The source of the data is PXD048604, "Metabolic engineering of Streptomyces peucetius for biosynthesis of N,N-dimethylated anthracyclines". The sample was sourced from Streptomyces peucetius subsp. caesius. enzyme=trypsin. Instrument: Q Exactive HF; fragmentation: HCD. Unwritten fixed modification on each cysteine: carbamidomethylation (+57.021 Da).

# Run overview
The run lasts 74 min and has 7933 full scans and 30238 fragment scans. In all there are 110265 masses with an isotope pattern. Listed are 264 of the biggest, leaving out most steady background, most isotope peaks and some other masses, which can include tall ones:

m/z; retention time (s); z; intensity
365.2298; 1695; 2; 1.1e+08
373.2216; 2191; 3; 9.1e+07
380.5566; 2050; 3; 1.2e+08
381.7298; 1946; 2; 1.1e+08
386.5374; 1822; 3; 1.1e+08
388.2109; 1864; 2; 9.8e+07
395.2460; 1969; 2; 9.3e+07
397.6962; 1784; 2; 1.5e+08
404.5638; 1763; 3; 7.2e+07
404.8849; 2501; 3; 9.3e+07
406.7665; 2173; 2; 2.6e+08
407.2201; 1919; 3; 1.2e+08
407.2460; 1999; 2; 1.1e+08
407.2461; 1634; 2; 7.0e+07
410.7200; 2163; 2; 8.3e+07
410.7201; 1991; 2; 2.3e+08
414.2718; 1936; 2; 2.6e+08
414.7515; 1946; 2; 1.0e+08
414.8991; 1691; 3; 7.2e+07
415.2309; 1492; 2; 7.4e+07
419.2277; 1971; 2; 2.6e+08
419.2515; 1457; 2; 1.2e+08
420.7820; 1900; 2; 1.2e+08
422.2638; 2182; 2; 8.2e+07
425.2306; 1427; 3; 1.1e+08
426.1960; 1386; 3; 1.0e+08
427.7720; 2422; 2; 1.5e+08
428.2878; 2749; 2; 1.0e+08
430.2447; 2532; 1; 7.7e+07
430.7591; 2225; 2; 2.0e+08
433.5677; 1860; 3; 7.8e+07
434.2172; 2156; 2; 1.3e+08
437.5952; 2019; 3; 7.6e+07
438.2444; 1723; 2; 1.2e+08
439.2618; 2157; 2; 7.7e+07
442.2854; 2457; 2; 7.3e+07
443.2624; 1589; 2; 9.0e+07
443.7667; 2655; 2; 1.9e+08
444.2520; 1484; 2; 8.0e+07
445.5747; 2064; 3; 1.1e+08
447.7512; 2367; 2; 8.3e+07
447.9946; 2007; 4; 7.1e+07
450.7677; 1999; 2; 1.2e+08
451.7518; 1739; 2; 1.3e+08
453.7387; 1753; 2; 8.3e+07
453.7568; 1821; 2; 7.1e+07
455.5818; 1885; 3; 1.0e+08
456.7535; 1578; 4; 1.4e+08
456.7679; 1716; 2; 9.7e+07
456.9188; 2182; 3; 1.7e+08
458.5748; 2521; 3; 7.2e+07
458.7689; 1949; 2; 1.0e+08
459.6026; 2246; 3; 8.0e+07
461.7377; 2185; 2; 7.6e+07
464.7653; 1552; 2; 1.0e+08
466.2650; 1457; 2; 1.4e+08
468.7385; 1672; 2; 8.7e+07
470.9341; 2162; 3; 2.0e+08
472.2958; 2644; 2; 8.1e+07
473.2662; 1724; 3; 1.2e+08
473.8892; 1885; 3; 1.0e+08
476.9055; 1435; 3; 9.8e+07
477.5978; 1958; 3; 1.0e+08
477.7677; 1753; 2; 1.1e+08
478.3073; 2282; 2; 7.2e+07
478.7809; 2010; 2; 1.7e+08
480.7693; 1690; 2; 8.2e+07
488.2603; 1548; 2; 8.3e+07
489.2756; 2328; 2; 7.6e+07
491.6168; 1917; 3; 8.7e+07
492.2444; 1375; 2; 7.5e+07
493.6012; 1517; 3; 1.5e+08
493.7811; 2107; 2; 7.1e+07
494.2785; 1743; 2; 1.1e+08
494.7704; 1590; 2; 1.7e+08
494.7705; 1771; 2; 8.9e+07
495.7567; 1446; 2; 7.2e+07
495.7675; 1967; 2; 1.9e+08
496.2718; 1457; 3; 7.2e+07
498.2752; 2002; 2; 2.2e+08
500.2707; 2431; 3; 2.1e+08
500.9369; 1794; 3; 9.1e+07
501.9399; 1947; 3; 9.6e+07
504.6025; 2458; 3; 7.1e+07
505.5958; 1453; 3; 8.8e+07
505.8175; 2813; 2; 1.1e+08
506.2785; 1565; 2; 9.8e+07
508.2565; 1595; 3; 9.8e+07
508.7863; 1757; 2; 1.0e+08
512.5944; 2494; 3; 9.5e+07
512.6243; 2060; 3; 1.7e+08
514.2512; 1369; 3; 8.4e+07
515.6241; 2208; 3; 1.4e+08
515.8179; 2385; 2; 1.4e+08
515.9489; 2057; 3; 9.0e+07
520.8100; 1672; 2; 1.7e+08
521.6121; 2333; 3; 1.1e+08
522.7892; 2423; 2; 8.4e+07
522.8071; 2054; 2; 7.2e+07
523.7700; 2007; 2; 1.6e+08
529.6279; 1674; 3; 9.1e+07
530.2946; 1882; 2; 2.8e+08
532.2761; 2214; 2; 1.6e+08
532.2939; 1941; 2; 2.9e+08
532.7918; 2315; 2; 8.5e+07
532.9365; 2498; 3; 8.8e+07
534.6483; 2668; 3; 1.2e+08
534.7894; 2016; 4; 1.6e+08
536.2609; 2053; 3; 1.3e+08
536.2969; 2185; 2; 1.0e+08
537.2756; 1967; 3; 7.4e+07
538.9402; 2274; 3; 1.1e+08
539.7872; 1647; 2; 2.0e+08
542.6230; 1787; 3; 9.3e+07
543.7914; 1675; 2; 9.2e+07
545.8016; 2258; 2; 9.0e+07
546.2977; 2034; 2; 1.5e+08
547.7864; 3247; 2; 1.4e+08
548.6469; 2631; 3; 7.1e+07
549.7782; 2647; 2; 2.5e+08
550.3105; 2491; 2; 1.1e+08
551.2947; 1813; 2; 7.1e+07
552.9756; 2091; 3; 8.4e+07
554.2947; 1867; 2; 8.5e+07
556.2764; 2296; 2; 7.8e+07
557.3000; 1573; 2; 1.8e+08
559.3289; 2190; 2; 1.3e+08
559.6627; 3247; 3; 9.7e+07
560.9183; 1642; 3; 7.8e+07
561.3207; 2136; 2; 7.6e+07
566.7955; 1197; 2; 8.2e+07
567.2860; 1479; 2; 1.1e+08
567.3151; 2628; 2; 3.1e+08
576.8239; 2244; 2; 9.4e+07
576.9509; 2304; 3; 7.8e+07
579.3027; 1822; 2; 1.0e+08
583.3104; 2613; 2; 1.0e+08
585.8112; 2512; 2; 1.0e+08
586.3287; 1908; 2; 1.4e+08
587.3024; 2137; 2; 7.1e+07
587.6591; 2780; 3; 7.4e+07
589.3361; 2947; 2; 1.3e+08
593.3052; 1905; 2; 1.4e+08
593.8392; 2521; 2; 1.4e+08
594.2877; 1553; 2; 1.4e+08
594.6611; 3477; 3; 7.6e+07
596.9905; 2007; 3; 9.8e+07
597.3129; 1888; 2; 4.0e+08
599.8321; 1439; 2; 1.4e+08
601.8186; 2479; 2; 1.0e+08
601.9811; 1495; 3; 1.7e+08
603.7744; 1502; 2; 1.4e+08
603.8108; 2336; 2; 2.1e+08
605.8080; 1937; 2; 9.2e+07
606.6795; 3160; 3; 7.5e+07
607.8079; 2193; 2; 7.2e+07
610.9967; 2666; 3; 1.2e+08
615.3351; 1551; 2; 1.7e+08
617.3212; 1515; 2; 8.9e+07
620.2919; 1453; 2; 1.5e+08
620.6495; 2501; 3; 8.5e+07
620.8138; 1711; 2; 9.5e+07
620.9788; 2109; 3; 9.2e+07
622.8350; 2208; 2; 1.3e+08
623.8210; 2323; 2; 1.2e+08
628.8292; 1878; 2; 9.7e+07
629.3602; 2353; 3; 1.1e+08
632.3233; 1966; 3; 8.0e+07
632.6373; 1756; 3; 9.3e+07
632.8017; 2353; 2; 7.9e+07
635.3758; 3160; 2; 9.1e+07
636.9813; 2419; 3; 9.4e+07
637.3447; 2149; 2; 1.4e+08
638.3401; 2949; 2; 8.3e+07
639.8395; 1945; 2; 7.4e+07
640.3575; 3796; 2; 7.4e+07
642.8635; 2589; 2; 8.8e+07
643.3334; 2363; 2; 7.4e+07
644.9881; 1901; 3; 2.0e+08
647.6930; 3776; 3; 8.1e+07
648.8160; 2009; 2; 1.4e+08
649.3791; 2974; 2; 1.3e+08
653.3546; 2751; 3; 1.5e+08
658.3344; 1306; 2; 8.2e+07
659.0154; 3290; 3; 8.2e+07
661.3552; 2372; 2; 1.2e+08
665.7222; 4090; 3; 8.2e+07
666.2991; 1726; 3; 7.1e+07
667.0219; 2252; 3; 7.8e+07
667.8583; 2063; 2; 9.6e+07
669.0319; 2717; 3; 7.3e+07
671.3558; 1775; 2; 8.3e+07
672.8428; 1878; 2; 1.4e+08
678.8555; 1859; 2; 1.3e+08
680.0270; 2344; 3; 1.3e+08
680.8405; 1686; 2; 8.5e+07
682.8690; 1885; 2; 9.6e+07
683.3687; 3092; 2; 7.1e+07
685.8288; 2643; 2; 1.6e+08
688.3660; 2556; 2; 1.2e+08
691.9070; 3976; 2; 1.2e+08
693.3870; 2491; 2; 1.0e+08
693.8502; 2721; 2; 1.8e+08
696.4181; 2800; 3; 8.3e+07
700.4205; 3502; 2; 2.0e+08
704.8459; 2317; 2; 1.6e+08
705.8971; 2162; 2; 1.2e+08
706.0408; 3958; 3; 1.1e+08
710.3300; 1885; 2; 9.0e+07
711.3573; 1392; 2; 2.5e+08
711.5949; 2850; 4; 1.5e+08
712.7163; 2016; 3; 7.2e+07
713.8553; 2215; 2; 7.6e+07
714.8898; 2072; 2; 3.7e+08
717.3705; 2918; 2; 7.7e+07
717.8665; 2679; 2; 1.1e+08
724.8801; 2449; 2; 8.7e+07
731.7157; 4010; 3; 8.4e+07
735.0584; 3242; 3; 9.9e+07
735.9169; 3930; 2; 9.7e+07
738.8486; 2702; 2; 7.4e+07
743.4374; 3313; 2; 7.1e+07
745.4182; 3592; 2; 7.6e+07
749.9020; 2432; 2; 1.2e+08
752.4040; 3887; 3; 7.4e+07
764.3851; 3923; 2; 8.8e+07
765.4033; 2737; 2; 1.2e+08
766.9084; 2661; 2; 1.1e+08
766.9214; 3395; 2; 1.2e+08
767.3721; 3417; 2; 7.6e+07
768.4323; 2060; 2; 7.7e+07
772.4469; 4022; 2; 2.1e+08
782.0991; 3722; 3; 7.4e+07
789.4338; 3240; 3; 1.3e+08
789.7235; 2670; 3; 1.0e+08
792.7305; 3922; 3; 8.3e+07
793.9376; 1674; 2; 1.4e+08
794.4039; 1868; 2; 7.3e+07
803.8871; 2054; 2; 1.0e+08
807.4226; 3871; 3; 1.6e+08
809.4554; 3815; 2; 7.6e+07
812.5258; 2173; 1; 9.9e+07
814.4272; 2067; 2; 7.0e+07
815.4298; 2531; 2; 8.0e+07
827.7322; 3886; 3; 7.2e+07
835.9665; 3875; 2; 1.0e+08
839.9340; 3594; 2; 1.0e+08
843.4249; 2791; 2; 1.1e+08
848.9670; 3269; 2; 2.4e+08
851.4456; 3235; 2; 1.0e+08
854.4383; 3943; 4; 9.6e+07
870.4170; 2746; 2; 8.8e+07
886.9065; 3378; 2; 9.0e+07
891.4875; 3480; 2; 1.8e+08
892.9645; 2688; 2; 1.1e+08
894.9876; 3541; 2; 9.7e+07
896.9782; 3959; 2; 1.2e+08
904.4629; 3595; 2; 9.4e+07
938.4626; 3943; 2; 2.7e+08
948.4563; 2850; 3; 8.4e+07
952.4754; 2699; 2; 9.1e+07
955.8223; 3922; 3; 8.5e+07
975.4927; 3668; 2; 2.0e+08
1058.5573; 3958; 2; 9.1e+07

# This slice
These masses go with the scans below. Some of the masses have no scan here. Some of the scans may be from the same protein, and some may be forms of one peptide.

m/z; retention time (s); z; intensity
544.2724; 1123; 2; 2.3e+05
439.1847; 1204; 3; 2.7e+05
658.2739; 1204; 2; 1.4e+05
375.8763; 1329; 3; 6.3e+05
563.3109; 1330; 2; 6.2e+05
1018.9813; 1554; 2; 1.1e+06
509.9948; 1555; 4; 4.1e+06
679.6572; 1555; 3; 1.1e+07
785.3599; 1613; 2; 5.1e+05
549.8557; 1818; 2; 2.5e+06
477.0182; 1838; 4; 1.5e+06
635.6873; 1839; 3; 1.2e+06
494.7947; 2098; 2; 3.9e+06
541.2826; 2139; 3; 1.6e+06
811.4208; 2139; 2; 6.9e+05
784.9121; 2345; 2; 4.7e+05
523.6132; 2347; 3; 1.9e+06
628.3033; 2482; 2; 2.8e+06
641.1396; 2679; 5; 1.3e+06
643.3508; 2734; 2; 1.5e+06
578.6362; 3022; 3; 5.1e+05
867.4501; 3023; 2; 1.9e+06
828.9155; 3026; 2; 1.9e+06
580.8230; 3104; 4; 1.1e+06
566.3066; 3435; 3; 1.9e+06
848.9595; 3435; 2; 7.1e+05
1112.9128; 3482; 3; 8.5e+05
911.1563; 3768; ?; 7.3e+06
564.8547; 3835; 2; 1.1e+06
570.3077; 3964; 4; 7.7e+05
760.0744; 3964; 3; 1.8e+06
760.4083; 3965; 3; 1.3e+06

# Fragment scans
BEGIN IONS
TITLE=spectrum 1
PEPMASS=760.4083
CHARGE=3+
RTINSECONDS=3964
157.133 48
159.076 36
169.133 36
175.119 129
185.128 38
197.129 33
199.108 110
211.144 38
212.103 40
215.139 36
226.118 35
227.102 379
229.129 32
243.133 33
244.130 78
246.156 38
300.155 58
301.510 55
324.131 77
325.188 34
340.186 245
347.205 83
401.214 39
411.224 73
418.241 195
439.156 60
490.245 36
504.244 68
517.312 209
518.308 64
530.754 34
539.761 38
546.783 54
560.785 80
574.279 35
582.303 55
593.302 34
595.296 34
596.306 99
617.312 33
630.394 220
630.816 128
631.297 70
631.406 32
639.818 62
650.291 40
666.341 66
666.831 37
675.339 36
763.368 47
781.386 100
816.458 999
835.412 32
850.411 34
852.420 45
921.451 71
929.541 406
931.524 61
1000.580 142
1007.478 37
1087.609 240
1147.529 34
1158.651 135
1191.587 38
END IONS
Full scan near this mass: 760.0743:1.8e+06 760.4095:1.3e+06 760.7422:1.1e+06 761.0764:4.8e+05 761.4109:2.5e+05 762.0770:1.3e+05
Leading candidate: DAHDKTLPELASALGELVATAR via the M+1 peak (confidence 0.99)
Ion assignments:
y1	175.12
y2	246.16
y3	347.21
y4	418.24
y5	517.31
y6	630.39
y8	816.46
y9	929.54
y10	1000.58
y11	1087.61
y12	1158.65
b3	324.13
b4	439.16
b7	781.39
b9	1007.48
b9 2+	504.24
b10 2+	560.79
b11 2+	596.31
b12 2+	639.82
b13 2+	675.34
y2-NH3	229.13
y4-NH3	401.21
b6-H2O	650.29
b7-H2O	763.37
b12-H2O 2+	630.82
b13-H2O 2+	666.34
b13-NH3 2+	666.83
a2	159.08
int. LA-CO	157.13
int. LA	185.13
int. TL-H2O	197.13
int. PE-CO	199.11
int. LP	211.14
int. TL	215.14
int. PE	227.10
int. EL	243.13
int. DK	244.13
int. LGE	300.16
int. LPE	340.19
int. PELA	411.22

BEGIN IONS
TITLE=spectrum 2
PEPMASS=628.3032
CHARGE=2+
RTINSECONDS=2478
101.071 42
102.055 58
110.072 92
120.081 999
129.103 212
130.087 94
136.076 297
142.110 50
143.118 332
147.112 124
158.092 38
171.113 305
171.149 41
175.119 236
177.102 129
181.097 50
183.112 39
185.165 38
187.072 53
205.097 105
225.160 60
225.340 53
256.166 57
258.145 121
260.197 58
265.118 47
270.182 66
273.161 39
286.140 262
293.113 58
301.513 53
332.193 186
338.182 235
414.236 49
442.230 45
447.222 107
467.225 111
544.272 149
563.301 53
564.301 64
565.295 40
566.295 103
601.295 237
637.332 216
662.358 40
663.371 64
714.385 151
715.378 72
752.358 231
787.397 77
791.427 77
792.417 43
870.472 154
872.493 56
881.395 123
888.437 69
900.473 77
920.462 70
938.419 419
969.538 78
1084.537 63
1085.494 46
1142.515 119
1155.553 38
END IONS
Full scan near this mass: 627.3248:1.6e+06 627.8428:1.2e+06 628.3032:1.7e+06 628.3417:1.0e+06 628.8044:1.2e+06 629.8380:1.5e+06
Leading candidate: LGFGEDAVEYR (confidence 0.99)
Ion assignments:
y1	175.12
y2	338.18
y3	467.23
y4	566.30
y5	637.33
y6	752.36
y7	881.40
y8	938.42
y9	1085.49
y10	1142.52
b2	171.11
y1-NH3	158.09
a2	143.12
int. GF-CO	177.10
int. GE	187.07
int. GF	205.10
int. EY-CO	265.12
int. DAV	286.14
int. EY	293.11
E immonium	102.06
F immonium	120.08
Y immonium	136.08

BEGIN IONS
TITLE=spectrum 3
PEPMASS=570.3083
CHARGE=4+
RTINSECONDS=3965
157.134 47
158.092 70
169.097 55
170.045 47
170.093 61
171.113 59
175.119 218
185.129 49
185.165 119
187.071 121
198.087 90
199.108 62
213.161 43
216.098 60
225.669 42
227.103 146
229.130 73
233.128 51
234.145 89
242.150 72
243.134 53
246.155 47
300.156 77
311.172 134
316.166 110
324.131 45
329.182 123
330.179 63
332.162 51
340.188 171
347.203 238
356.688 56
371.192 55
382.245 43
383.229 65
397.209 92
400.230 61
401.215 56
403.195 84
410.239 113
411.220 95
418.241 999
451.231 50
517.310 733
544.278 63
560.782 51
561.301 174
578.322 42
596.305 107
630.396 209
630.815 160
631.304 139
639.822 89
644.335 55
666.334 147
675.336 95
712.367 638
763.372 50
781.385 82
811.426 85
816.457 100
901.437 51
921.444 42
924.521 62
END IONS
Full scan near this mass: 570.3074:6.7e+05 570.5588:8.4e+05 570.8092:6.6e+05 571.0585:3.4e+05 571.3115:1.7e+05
Leading candidate: DAHDKTLPELASALGELVATAR (confidence 0.99)
Ion assignments:
y1	175.12
y2	246.16
y3	347.20
y4	418.24
y5	517.31
y6	630.40
y8	816.46
b2	187.07
b3	324.13
b7	781.39
b10 2+	560.78
b11 2+	596.31
b12 2+	639.82
b13 2+	675.34
y1-NH3	158.09
y2-NH3	229.13
y3-NH3	330.18
y4-H2O	400.23
y4-NH3	401.22
b7-H2O	763.37
b12-H2O 2+	630.82
b12-NH3 2+	631.30
b13-H2O 2+	666.33
int. LA-CO	157.13
int. LG	171.11
int. LA	185.13
int. LV-CO	185.17
int. PE-CO	199.11
int. LV	213.16
int. PE	227.10
int. ALG	242.15
int. EL	243.13
int. LGE	300.16
int. SALG	329.18
int. LPE	340.19
int. ALGE	371.19

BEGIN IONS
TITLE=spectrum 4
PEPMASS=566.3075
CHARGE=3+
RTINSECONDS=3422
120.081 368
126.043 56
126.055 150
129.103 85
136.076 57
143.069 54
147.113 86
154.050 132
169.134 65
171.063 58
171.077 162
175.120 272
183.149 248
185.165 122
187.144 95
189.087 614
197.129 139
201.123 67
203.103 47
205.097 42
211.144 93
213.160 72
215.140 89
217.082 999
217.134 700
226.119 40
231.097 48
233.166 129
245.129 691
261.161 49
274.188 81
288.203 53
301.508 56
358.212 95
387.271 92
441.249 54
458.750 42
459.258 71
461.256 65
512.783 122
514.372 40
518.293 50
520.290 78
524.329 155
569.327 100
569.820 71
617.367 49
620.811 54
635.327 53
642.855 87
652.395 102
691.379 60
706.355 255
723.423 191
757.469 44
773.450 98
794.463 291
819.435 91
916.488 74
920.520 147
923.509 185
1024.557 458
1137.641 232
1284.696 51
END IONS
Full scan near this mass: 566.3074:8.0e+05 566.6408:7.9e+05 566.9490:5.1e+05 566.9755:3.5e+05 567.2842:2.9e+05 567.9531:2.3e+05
Leading candidate: SEVPFITEAAQHLVR (confidence 0.99)
Ion assignments:
y1	175.12
y2	274.19
y3	387.27
y4	524.33
y5	652.40
y6	723.42
y7	794.46
y8	923.51
y9	1024.56
y9 2+	512.78
y10	1137.64
y10 2+	569.33
y11	1284.70
y11 2+	642.86
y12 2+	691.38
y12 3+	461.26
b2	217.08
a2	189.09
int. VP-CO	169.13
int. IT-CO	187.14
int. VP	197.13
int. TE-CO	203.10
int. IT	215.14
int. PF-CO	217.13
int. TE	231.10
int. FI-CO	233.17
int. PF	245.13
int. FI	261.16
int. PFI	358.21
int. PFIT	459.26
F immonium	120.08
Probable second peptide in the scan: VLFGVVTELR, 2+, precursor 566.84. Ions: b2 213.16, y2 288.20, y4 518.29, y5 617.37, y7 773.45, y8 920.52

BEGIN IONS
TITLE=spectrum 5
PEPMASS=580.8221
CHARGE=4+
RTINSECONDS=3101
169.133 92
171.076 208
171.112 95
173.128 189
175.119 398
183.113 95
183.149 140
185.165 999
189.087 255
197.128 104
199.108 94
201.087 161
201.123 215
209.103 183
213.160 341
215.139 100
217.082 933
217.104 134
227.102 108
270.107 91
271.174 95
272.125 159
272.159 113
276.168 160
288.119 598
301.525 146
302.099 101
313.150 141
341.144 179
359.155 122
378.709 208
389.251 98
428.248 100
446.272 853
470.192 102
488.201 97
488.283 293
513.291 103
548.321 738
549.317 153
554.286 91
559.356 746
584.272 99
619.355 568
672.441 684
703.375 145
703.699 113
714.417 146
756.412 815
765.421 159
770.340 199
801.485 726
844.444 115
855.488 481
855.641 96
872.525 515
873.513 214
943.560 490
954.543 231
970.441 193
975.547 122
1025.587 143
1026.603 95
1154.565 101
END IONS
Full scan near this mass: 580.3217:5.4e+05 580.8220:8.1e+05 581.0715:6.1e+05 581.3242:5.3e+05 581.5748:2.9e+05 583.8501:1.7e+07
Leading candidate: VLGGPEKDADLSLAVVHAPYLR (confidence 0.90)
Ion assignments:
y1	175.12
y4	548.32
y5	619.36
y6	756.41
y6 2+	378.71
y7	855.49
y7 2+	428.25
y8	954.54
y9	1025.59
y9 2+	513.29
y20 3+	703.38
b2	213.16
y2-NH3	271.17
a2	185.17
int. SLA	272.16
int. DAD	302.10
int. GGPE	341.14
Probable second peptide in the scan: TDAAELLGLTR, 2+, precursor 580.32. Ions: b2 217.08, y2 276.17, b3 288.12, b4 359.16, y3 389.25, y4 446.27, b5 488.20, y5 559.36, y6 672.44, y7 801.49, y9 943.56

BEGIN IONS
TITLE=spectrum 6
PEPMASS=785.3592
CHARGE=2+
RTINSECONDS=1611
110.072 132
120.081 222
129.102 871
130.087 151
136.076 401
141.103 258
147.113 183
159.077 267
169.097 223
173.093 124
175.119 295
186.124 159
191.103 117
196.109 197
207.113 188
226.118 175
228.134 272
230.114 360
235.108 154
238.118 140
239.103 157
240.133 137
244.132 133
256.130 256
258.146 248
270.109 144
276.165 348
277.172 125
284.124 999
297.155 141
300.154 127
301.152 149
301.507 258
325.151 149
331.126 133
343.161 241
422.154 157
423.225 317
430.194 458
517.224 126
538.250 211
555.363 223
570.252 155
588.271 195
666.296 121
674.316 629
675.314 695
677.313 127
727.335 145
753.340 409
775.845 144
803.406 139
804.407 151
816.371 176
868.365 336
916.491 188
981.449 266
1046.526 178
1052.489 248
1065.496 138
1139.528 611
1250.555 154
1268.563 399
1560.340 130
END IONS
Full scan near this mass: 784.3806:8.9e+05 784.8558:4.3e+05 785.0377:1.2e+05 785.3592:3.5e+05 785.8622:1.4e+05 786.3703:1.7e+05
Leading candidate: not identified

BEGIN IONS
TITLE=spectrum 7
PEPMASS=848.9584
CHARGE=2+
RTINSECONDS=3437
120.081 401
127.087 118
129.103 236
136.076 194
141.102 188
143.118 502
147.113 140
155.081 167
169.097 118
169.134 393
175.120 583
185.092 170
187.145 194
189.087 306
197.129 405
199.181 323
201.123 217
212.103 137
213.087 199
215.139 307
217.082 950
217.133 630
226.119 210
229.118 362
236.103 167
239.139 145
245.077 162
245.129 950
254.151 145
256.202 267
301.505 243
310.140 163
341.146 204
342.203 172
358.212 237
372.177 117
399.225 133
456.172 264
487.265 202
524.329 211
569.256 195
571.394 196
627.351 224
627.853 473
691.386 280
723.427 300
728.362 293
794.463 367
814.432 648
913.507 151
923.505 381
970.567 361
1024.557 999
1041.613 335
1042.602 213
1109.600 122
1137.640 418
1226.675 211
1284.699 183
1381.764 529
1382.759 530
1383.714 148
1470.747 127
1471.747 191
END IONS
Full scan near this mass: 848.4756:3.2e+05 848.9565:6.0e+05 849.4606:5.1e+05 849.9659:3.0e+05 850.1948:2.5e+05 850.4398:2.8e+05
The same neutral mass as scan 4, at another charge and at about the same time. The peaks in common include scan 4's y4, y6, y7, y8, y9, y10, y11 and y12 2+.
Leading candidate: SEVPFITEAAQHLVR (confidence 0.99)
Ion assignments:
y1	175.12
y4	524.33
y6	723.43
y7	794.46
y8	923.51
y9	1024.56
y10	1137.64
y11	1284.70
y12	1381.76
y12 2+	691.39
b2	217.08
a2	189.09
int. PFI	358.21
F immonium	120.08
y12 isotope	1382.76

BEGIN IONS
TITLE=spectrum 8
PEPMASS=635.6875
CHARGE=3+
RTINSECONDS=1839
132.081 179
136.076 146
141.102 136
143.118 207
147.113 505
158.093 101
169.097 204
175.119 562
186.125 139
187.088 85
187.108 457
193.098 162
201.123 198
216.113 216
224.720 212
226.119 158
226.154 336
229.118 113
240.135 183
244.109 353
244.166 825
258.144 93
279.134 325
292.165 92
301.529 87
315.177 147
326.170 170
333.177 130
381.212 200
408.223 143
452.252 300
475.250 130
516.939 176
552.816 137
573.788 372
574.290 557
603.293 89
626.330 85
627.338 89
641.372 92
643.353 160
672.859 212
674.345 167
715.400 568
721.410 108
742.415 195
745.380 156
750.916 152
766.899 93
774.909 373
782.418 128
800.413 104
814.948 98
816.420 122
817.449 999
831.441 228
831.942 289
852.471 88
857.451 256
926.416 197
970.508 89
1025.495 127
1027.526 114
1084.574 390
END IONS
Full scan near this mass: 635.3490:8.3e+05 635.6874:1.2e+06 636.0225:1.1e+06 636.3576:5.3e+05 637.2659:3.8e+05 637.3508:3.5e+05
Leading candidate: GTRPLQETRPAHFGLPK (confidence 0.90)
Ion assignments:
y1	147.11
y2	244.17
b3	315.18
b3 2+	158.09
b7	782.42
b12 2+	672.86
b14 2+	774.91
b15 2+	831.44
y2-H2O	226.15
b15 2+ isotope	831.94

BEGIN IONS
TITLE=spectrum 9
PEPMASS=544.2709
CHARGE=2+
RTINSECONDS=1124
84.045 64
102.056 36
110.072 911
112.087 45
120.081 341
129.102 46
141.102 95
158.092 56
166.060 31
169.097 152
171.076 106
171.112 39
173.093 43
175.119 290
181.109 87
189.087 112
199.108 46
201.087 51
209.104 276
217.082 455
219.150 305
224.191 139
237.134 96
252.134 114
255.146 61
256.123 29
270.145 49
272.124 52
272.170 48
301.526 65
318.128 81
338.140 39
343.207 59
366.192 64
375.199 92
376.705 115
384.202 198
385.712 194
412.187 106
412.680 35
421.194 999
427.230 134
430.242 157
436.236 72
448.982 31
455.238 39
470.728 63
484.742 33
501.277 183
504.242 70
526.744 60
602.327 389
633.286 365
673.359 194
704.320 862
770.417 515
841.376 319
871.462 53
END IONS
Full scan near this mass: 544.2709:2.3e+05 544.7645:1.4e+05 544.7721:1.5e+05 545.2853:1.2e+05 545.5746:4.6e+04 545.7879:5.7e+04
Leading candidate: TDTPATASAPR (confidence 0.90)
Ion assignments:
y1	175.12
y2	272.17
y3	343.21
y4	430.24
y5	501.28
y6	602.33
y7	673.36
y8	770.42
y8 2+	385.71
y9	871.46
y9 2+	436.24
b2	217.08
b3	318.13
y1-NH3	158.09
y2-NH3	255.15
y8-H2O 2+	376.71
y9-H2O 2+	427.23
y10-H2O 2+	484.74
a2	189.09
int. TPA-H2O	252.13
int. TPA	270.15
R-NH3 immonium	112.09
Probable second peptide in the scan: FVHAEEAER, 2+, precursor 544.26. Ions: y3 375.20, b3 384.20, b4 455.24, y4 504.24, y5 633.29, y6 704.32, y7 841.38

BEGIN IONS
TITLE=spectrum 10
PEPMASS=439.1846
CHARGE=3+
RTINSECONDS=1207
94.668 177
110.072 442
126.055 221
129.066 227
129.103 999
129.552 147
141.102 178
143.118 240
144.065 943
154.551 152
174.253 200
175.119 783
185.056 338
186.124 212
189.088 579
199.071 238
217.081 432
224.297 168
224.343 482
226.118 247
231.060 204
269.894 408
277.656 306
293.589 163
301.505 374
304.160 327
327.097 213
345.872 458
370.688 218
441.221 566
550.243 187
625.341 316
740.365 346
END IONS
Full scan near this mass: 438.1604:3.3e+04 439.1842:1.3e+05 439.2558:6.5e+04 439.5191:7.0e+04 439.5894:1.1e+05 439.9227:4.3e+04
Leading candidate: DTDDEDALHER (confidence 0.99)
Ion assignments:
y1	175.12
y2	304.16
y3	441.22
y4 2+	277.66
y5	625.34
y6	740.37
y6 2+	370.69
b2	217.08
b2-H2O	199.07
a2	189.09
int. DD	231.06
H immonium	110.07

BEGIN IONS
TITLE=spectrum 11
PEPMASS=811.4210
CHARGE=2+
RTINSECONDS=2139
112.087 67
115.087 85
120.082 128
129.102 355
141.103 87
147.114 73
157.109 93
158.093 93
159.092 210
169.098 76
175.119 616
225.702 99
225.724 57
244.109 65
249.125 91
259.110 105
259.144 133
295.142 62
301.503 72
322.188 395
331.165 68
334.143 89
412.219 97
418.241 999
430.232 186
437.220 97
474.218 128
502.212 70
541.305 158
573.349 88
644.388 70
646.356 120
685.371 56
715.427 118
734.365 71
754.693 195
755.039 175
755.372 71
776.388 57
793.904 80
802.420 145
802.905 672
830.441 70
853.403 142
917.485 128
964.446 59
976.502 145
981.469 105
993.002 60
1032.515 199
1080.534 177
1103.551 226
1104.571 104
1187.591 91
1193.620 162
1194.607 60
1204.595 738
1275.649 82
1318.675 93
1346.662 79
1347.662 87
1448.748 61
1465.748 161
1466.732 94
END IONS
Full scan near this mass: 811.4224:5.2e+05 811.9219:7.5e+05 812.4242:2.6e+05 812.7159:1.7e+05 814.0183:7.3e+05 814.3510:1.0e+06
Leading candidate: RFASGAGSIELDAATR (confidence 0.99)
Ion assignments:
y1	175.12
y4	418.24
y6	646.36
y10	1032.52
y11	1103.55
y14	1318.68
y15	1465.75
b8	734.37
b10	976.50
b12	1204.60
b13	1275.65
b14	1346.66
y1-H2O	157.11
y1-NH3	158.09
y2-NH3	259.14
b12-NH3	1187.59
parent-H2O 2+	802.42
parent-NH3 2+	802.91
R-NH3 immonium	112.09
F immonium	120.08
b14 isotope	1347.66

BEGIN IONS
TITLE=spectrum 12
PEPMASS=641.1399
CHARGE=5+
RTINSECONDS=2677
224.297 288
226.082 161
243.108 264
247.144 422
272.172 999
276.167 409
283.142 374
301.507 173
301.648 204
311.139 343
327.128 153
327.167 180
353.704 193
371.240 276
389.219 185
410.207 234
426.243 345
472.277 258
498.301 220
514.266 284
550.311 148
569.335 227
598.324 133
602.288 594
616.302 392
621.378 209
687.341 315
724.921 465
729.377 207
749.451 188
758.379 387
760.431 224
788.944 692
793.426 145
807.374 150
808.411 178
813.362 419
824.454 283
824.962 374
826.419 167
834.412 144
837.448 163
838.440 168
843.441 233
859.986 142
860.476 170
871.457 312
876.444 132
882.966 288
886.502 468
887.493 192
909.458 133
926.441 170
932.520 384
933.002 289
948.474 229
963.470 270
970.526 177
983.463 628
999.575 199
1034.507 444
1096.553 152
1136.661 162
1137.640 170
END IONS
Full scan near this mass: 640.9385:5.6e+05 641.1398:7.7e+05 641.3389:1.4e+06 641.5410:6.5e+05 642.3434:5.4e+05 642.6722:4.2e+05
Leading candidate: AASGAHGFNIGLNQGSAAGAGIAAHLHQHIVPR via the M+1 peak (confidence 0.98)
Ion assignments:
y2	272.17
y3	371.24
y5	621.38
y6	749.45
y7	886.50
y8	999.58
y9	1136.66
y13 2+	724.92
y14 2+	760.43
y15 2+	788.94
y16 2+	824.45
y17 2+	859.99
b9	813.36
b10	926.44
b11	983.46
b12	1096.55
y16 2+ isotope	824.96

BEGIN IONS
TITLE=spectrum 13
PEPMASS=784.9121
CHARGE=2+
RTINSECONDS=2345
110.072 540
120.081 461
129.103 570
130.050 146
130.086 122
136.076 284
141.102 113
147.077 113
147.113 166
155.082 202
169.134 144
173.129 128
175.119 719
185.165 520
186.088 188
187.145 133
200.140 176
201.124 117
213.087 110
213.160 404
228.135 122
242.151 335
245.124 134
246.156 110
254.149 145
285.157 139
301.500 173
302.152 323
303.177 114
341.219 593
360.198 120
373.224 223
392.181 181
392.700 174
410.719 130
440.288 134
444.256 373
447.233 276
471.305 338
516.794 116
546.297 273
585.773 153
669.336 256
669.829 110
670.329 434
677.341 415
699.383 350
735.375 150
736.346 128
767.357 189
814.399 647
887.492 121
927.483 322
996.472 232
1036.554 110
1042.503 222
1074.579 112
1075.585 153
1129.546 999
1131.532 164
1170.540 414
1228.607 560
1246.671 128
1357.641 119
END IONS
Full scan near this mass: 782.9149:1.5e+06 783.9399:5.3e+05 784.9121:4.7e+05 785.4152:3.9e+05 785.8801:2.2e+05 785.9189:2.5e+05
Leading candidate: VLQVSDIHMVSGQR (confidence 0.90)
Ion assignments:
y1	175.12
y2	303.18
y3	360.20
y4	447.23
y5	546.30
y6	677.34
y7	814.40
y8	927.48
y9	1042.50
y10	1129.55
y11	1228.61
y13 2+	735.38
b2	213.16
b3	341.22
b4	440.29
y12-H2O 2+	669.83
y12-NH3 2+	670.33
a2	185.17
int. GQ	186.09
int. QV-CO	200.14
int. QV	228.14
int. LQ	242.15
H immonium	110.07

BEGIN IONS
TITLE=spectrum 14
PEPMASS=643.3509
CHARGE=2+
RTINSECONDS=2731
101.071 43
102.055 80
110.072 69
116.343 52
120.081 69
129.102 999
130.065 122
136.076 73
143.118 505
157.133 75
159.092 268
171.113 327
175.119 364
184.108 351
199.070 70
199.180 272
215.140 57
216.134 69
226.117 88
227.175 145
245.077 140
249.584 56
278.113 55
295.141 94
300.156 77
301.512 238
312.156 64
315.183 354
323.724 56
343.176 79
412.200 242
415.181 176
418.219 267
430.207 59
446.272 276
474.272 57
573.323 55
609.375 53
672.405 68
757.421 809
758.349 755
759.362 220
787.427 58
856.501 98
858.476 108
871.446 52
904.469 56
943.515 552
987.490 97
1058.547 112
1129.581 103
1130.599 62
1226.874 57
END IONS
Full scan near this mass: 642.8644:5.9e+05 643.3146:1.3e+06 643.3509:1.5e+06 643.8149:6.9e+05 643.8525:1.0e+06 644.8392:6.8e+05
Leading candidate: none found

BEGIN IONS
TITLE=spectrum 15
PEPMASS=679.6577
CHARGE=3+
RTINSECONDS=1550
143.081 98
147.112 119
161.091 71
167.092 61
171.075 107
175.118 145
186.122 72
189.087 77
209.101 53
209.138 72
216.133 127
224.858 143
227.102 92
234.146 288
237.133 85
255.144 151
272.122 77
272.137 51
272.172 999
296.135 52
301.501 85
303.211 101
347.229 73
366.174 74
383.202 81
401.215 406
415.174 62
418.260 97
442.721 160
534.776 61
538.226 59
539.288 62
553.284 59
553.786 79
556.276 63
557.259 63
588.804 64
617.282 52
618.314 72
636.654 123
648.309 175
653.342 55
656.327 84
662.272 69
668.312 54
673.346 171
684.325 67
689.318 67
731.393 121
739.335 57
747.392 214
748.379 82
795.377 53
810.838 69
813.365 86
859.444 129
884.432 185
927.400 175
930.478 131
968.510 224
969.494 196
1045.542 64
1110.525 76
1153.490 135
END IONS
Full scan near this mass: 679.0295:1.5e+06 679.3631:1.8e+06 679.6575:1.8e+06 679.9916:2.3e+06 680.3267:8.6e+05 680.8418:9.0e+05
Leading candidate: STTGTHVENPEHVDDALSK (confidence 0.99)
Ion assignments:
y1	147.11
y2	234.15
y3	347.23
y4	418.26
y6	648.31
y7	747.39
y8	884.43
y8 2+	442.72
y10	1110.53
y14 2+	795.38
b2	189.09
b7	684.33
b8	813.37
b9	927.40
b11	1153.49
y2-H2O	216.13
y12-H2O 2+	668.31
b2-H2O	171.08
b3-H2O	272.12
a2	161.09
int. GTH	296.14
int. HVE	366.17
Probable second peptide in the scan: QREEIIAAGHAQIEADRK, 3+, precursor 679.03. Ions: y2 303.21, y5 618.31, b5 656.33, y6 731.39, b9 968.51

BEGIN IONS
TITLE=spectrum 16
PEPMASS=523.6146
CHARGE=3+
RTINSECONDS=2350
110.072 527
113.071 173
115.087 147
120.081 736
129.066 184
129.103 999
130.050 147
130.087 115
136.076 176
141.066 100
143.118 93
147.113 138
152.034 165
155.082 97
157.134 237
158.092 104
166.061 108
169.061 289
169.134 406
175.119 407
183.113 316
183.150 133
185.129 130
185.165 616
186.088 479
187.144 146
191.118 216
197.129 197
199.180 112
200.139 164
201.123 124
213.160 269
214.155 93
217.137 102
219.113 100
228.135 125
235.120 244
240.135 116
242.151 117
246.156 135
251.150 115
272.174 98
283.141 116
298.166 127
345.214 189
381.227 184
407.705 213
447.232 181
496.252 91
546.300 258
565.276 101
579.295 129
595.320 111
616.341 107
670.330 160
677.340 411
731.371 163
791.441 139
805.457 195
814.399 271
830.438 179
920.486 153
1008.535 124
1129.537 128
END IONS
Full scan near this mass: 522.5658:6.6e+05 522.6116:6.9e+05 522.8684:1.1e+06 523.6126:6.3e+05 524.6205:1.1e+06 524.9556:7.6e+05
The same neutral mass as scan 13, at another charge and at about the same time. Recurring here: scan 13's b2, y1, y4, y5, y6, y7 and y10.
Leading candidate: VLQVSDIHMVSGQR (confidence 0.99)
Ion assignments:
y1	175.12
y4	447.23
y5	546.30
y6	677.34
y7	814.40
y7 2+	407.71
y10	1129.54
y10 2+	565.28
b2	213.16
y1-NH3	158.09
y12-NH3 2+	670.33
a2	185.17
H immonium	110.07

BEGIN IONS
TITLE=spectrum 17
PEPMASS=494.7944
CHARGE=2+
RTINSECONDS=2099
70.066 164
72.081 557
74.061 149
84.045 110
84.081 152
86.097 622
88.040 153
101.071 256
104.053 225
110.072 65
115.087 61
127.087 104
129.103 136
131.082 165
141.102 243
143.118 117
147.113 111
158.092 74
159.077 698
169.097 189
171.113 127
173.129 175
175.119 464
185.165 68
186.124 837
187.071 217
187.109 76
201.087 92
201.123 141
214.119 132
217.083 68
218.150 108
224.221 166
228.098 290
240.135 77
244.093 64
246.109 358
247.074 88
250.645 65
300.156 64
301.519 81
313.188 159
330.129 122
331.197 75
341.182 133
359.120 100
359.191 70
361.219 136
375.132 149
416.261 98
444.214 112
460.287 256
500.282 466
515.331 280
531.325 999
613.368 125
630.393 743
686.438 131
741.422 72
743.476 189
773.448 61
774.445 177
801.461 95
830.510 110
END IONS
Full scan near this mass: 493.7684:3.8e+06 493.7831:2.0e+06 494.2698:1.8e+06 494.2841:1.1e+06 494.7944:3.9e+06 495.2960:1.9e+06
Leading candidate: TGSLVAVSVR (confidence 0.99)
Ion assignments:
y1	175.12
y3	361.22
y4	460.29
y5	531.33
y6	630.39
y7	743.48
y8	830.51
b2	159.08
b3	246.11
b4	359.19
y1-NH3	158.09
y6-NH3	613.37
b3-H2O	228.10
b4-H2O	341.18
a1	74.06
a2	131.08
a4	331.20
int. VA-CO	143.12
int. VS-H2O	169.10
int. VA	171.11
int. SL-CO	173.13
int. VS	187.11
int. SL	201.12
V immonium	72.08
L/I immonium	86.10

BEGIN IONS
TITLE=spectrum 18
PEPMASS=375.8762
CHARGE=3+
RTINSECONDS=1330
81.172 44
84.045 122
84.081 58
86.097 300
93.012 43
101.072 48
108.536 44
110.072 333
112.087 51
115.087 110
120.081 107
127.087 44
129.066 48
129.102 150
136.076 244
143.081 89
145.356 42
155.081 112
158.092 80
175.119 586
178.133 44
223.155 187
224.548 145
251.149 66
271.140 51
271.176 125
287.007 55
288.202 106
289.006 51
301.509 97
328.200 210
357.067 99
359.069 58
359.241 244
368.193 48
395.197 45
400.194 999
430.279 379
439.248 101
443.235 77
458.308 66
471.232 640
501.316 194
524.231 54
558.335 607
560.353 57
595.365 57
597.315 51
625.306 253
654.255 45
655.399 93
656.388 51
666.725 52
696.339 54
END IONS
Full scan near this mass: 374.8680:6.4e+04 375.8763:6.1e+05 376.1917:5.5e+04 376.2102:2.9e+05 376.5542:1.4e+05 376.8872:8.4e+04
Leading candidate: RGADAPGAAALR (confidence 0.99)
Ion assignments:
y1	175.12
y2	288.20
y3	359.24
y4	430.28
y5	501.32
y6	558.34
y7	655.40
y7 2+	328.20
b4	400.19
b5	471.23
b7	625.31
b8	696.34
y1-NH3	158.09
y2-NH3	271.18
a5	443.24
a7	597.32
int. GA-CO	101.07
int. AA-CO	115.09
int. PG-CO	127.09
int. GA	129.07
int. AA	143.08
int. PG	155.08
int. GAAA	271.14
int. PGAAA	368.19
L/I immonium	86.10
R-NH3 immonium	112.09

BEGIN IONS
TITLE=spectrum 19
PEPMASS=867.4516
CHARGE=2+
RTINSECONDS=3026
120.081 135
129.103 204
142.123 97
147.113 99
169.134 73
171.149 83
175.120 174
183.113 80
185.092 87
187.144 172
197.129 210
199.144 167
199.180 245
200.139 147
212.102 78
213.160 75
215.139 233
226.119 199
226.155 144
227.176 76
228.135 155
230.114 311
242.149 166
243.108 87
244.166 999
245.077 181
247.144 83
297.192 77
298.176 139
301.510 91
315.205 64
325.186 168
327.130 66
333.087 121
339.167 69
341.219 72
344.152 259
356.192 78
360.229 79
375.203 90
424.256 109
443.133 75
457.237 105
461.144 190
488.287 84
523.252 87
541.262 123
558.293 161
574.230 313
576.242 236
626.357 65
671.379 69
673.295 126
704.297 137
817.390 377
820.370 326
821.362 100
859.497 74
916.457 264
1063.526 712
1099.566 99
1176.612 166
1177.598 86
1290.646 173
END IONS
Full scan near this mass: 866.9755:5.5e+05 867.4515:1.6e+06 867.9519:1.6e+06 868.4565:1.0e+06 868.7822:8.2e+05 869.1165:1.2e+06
Leading candidate: LTTQNIFVLQCGDPK (confidence 0.99)
Ion assignments:
y1	147.11
y2	244.17
y5	576.24
y6	704.30
y7	817.39
y8	916.46
y9	1063.53
y10	1176.61
y11	1290.65
b2	215.14
b5	558.29
b6	671.38
y1-H2O	129.10
y2-H2O	226.16
b2-H2O	197.13
b3-H2O	298.18
b5-NH3	541.26
a2	187.14
int. NI-CO	200.14
int. TQ-H2O	212.10
int. VL	213.16
int. NI	228.14
int. TQ	230.11
int. LQ	242.15
int. QN	243.11
int. FV	247.14
int. CGD	333.09
int. VLQ	341.22
int. QNI	356.19
int. IFV	360.23
int. NIF	375.20
int. QCGD	461.14
int. FVLQ	488.29
F immonium	120.08

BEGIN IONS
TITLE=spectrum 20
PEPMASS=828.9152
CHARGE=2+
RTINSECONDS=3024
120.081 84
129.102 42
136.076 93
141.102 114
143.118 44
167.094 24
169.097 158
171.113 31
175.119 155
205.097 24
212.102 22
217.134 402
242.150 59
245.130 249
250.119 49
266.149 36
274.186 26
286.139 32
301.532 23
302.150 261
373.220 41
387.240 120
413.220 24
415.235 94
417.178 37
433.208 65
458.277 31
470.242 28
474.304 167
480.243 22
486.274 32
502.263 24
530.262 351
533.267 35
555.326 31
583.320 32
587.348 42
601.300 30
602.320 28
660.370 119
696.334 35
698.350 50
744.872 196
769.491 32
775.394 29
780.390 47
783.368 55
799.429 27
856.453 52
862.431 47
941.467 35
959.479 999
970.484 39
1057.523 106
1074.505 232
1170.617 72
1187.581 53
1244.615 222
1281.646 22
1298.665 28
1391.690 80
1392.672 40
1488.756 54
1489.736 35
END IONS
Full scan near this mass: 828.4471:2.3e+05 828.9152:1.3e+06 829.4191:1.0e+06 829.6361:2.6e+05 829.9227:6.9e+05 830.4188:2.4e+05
Leading candidate: PAPFGLDPSDADTVVR (confidence 0.99)
Ion assignments:
y1	175.12
y2	274.19
y4	474.30
y6	660.37
y7	775.39
y8	862.43
y9	959.48
y9 2+	480.24
y10	1074.51
y11	1187.58
y12	1244.62
y13	1391.69
y13 2+	696.33
y14 2+	744.87
y15 2+	780.39
b2	169.10
b3	266.15
b4	413.22
b5	470.24
b6	583.32
b7	698.35
y9-H2O	941.47
a2	141.10
a6	555.33
int. GL-CO	143.12
int. GL	171.11
int. FG	205.10
int. PF-CO	217.13
int. PF	245.13
int. GLD	286.14
int. PFG	302.15
int. PFGL	415.24
int. FGLD	433.21
int. PFGLD	530.26
F immonium	120.08

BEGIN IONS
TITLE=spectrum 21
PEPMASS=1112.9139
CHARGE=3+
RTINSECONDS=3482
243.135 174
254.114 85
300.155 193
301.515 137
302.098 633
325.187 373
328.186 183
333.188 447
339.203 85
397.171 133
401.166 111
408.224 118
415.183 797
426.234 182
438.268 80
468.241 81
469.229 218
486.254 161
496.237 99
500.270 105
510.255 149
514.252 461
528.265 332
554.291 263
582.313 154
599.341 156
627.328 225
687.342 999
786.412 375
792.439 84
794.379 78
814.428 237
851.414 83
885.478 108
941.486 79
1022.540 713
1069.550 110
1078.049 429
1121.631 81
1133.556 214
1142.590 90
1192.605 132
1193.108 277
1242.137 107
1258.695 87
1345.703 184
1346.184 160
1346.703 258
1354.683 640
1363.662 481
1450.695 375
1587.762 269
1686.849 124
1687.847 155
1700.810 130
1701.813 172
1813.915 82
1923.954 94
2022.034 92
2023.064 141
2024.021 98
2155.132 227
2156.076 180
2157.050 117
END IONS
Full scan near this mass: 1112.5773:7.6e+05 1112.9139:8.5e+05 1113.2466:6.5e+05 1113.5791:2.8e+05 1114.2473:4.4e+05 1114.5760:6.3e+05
Leading candidate: LVDGELPQVTQPMLLLHSPEDHVVPAADSAR via the M+2 peak (confidence 0.99)
Ion assignments:
y3	333.19
y7	687.34
y8	786.41
y9	885.48
y10	1022.54
y13	1363.66
y14	1450.70
y15	1587.76
y15 2+	794.38
y17	1813.92
y20 2+	1078.05
y22 2+	1192.61
y23 2+	1242.14
y25 2+	1354.68
b3	328.19
b5	514.25
b6	627.33
y20-NH3 2+	1069.55
y21-NH3 2+	1133.56
y25-H2O 2+	1345.70
y25-NH3 2+	1346.18
b5-H2O	496.24
a5	486.25
a6	599.34
int. EL	243.14
int. GEL	300.16
int. DGE	302.10
int. PQV	325.19
int. LPQ	339.20
int. VDGE	401.17
int. DGEL	415.18
int. PQVT	426.23
int. LPQV	438.27
int. PQVTQ	554.29
y22 2+ isotope	1193.11

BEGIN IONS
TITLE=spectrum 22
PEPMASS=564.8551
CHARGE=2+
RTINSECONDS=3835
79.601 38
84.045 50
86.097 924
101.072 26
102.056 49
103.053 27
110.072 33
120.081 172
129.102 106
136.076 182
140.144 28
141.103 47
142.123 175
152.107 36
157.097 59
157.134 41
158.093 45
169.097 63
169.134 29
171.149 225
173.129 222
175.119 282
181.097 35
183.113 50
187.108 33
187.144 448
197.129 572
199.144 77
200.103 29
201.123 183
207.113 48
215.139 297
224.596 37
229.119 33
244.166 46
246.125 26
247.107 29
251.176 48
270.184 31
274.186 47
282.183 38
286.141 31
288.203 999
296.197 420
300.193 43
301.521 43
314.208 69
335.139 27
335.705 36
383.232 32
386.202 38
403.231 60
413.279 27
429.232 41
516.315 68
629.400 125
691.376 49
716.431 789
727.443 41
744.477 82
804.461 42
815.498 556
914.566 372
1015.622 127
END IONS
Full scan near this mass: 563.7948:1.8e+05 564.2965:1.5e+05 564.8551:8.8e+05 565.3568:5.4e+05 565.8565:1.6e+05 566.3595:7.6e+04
Leading candidate: unidentified

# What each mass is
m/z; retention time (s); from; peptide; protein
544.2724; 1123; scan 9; TDTPATASAPR; -
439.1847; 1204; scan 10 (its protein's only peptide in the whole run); DTDDEDALHER; purN (rests on one peptide)
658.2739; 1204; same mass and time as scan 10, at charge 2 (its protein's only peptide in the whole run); DTDDEDALHER; purN (rests on one peptide)
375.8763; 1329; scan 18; RGADAPGAAALR; -
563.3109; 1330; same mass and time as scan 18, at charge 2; RGADAPGAAALR; -
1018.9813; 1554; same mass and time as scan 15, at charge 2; STTGTHVENPEHVDDALSK; -
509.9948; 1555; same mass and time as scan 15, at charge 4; STTGTHVENPEHVDDALSK; -
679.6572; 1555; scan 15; STTGTHVENPEHVDDALSK; -
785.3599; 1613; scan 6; unlabelled; -
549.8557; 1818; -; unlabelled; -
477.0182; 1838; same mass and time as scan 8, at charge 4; GTRPLQETRPAHFGLPK; -
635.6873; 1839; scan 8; GTRPLQETRPAHFGLPK; -
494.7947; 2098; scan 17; TGSLVAVSVR; Polyprenyl synthetase family protein (A0ABY6IDF1)
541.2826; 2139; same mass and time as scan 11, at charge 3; RFASGAGSIELDAATR; -
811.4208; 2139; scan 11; RFASGAGSIELDAATR; -
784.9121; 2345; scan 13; VLQVSDIHMVSGQR; Metallophosphoesterase (A0ABY6ICC9)
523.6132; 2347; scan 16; VLQVSDIHMVSGQR; Metallophosphoesterase (A0ABY6ICC9)
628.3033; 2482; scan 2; LGFGEDAVEYR; -
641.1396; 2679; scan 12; AASGAHGFNIGLNQGSAAGAGIAAHLHQHIVPR via the M+1 peak; -
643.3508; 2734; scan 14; unlabelled; -
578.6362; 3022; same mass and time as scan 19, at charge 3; LTTQNIFVLQCGDPK; -
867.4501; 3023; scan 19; LTTQNIFVLQCGDPK; -
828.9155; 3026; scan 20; PAPFGLDPSDADTVVR; -
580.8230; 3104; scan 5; VLGGPEKDADLSLAVVHAPYLR; Metallophosphoesterase (A0ABY6ICC9)
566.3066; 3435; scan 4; SEVPFITEAAQHLVR; Polyprenyl synthetase family protein (A0ABY6IDF1)
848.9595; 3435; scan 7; SEVPFITEAAQHLVR; Polyprenyl synthetase family protein (A0ABY6IDF1)
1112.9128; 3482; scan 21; LVDGELPQVTQPMLLLHSPEDHVVPAADSAR via the M+2 peak; -
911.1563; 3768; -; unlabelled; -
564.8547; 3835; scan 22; unlabelled; -
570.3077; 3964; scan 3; DAHDKTLPELASALGELVATAR; -
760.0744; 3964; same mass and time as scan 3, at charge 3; DAHDKTLPELASALGELVATAR; -
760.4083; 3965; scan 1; DAHDKTLPELASALGELVATAR via the M+1 peak; -

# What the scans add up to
- Scans 4, 7 and 17: 2 peptides of Polyprenyl synthetase family protein (OGH68_21310, A0ABY6IDF1). These scans cover residues 37-51 and 180-189 of its 336 residues.
- Scans 5, 13 and 16: 2 peptides of Metallophosphoesterase (OGH68_19990, A0ABY6ICC9). These scans cover residues 53-66 and 203-224 of its 312 residues.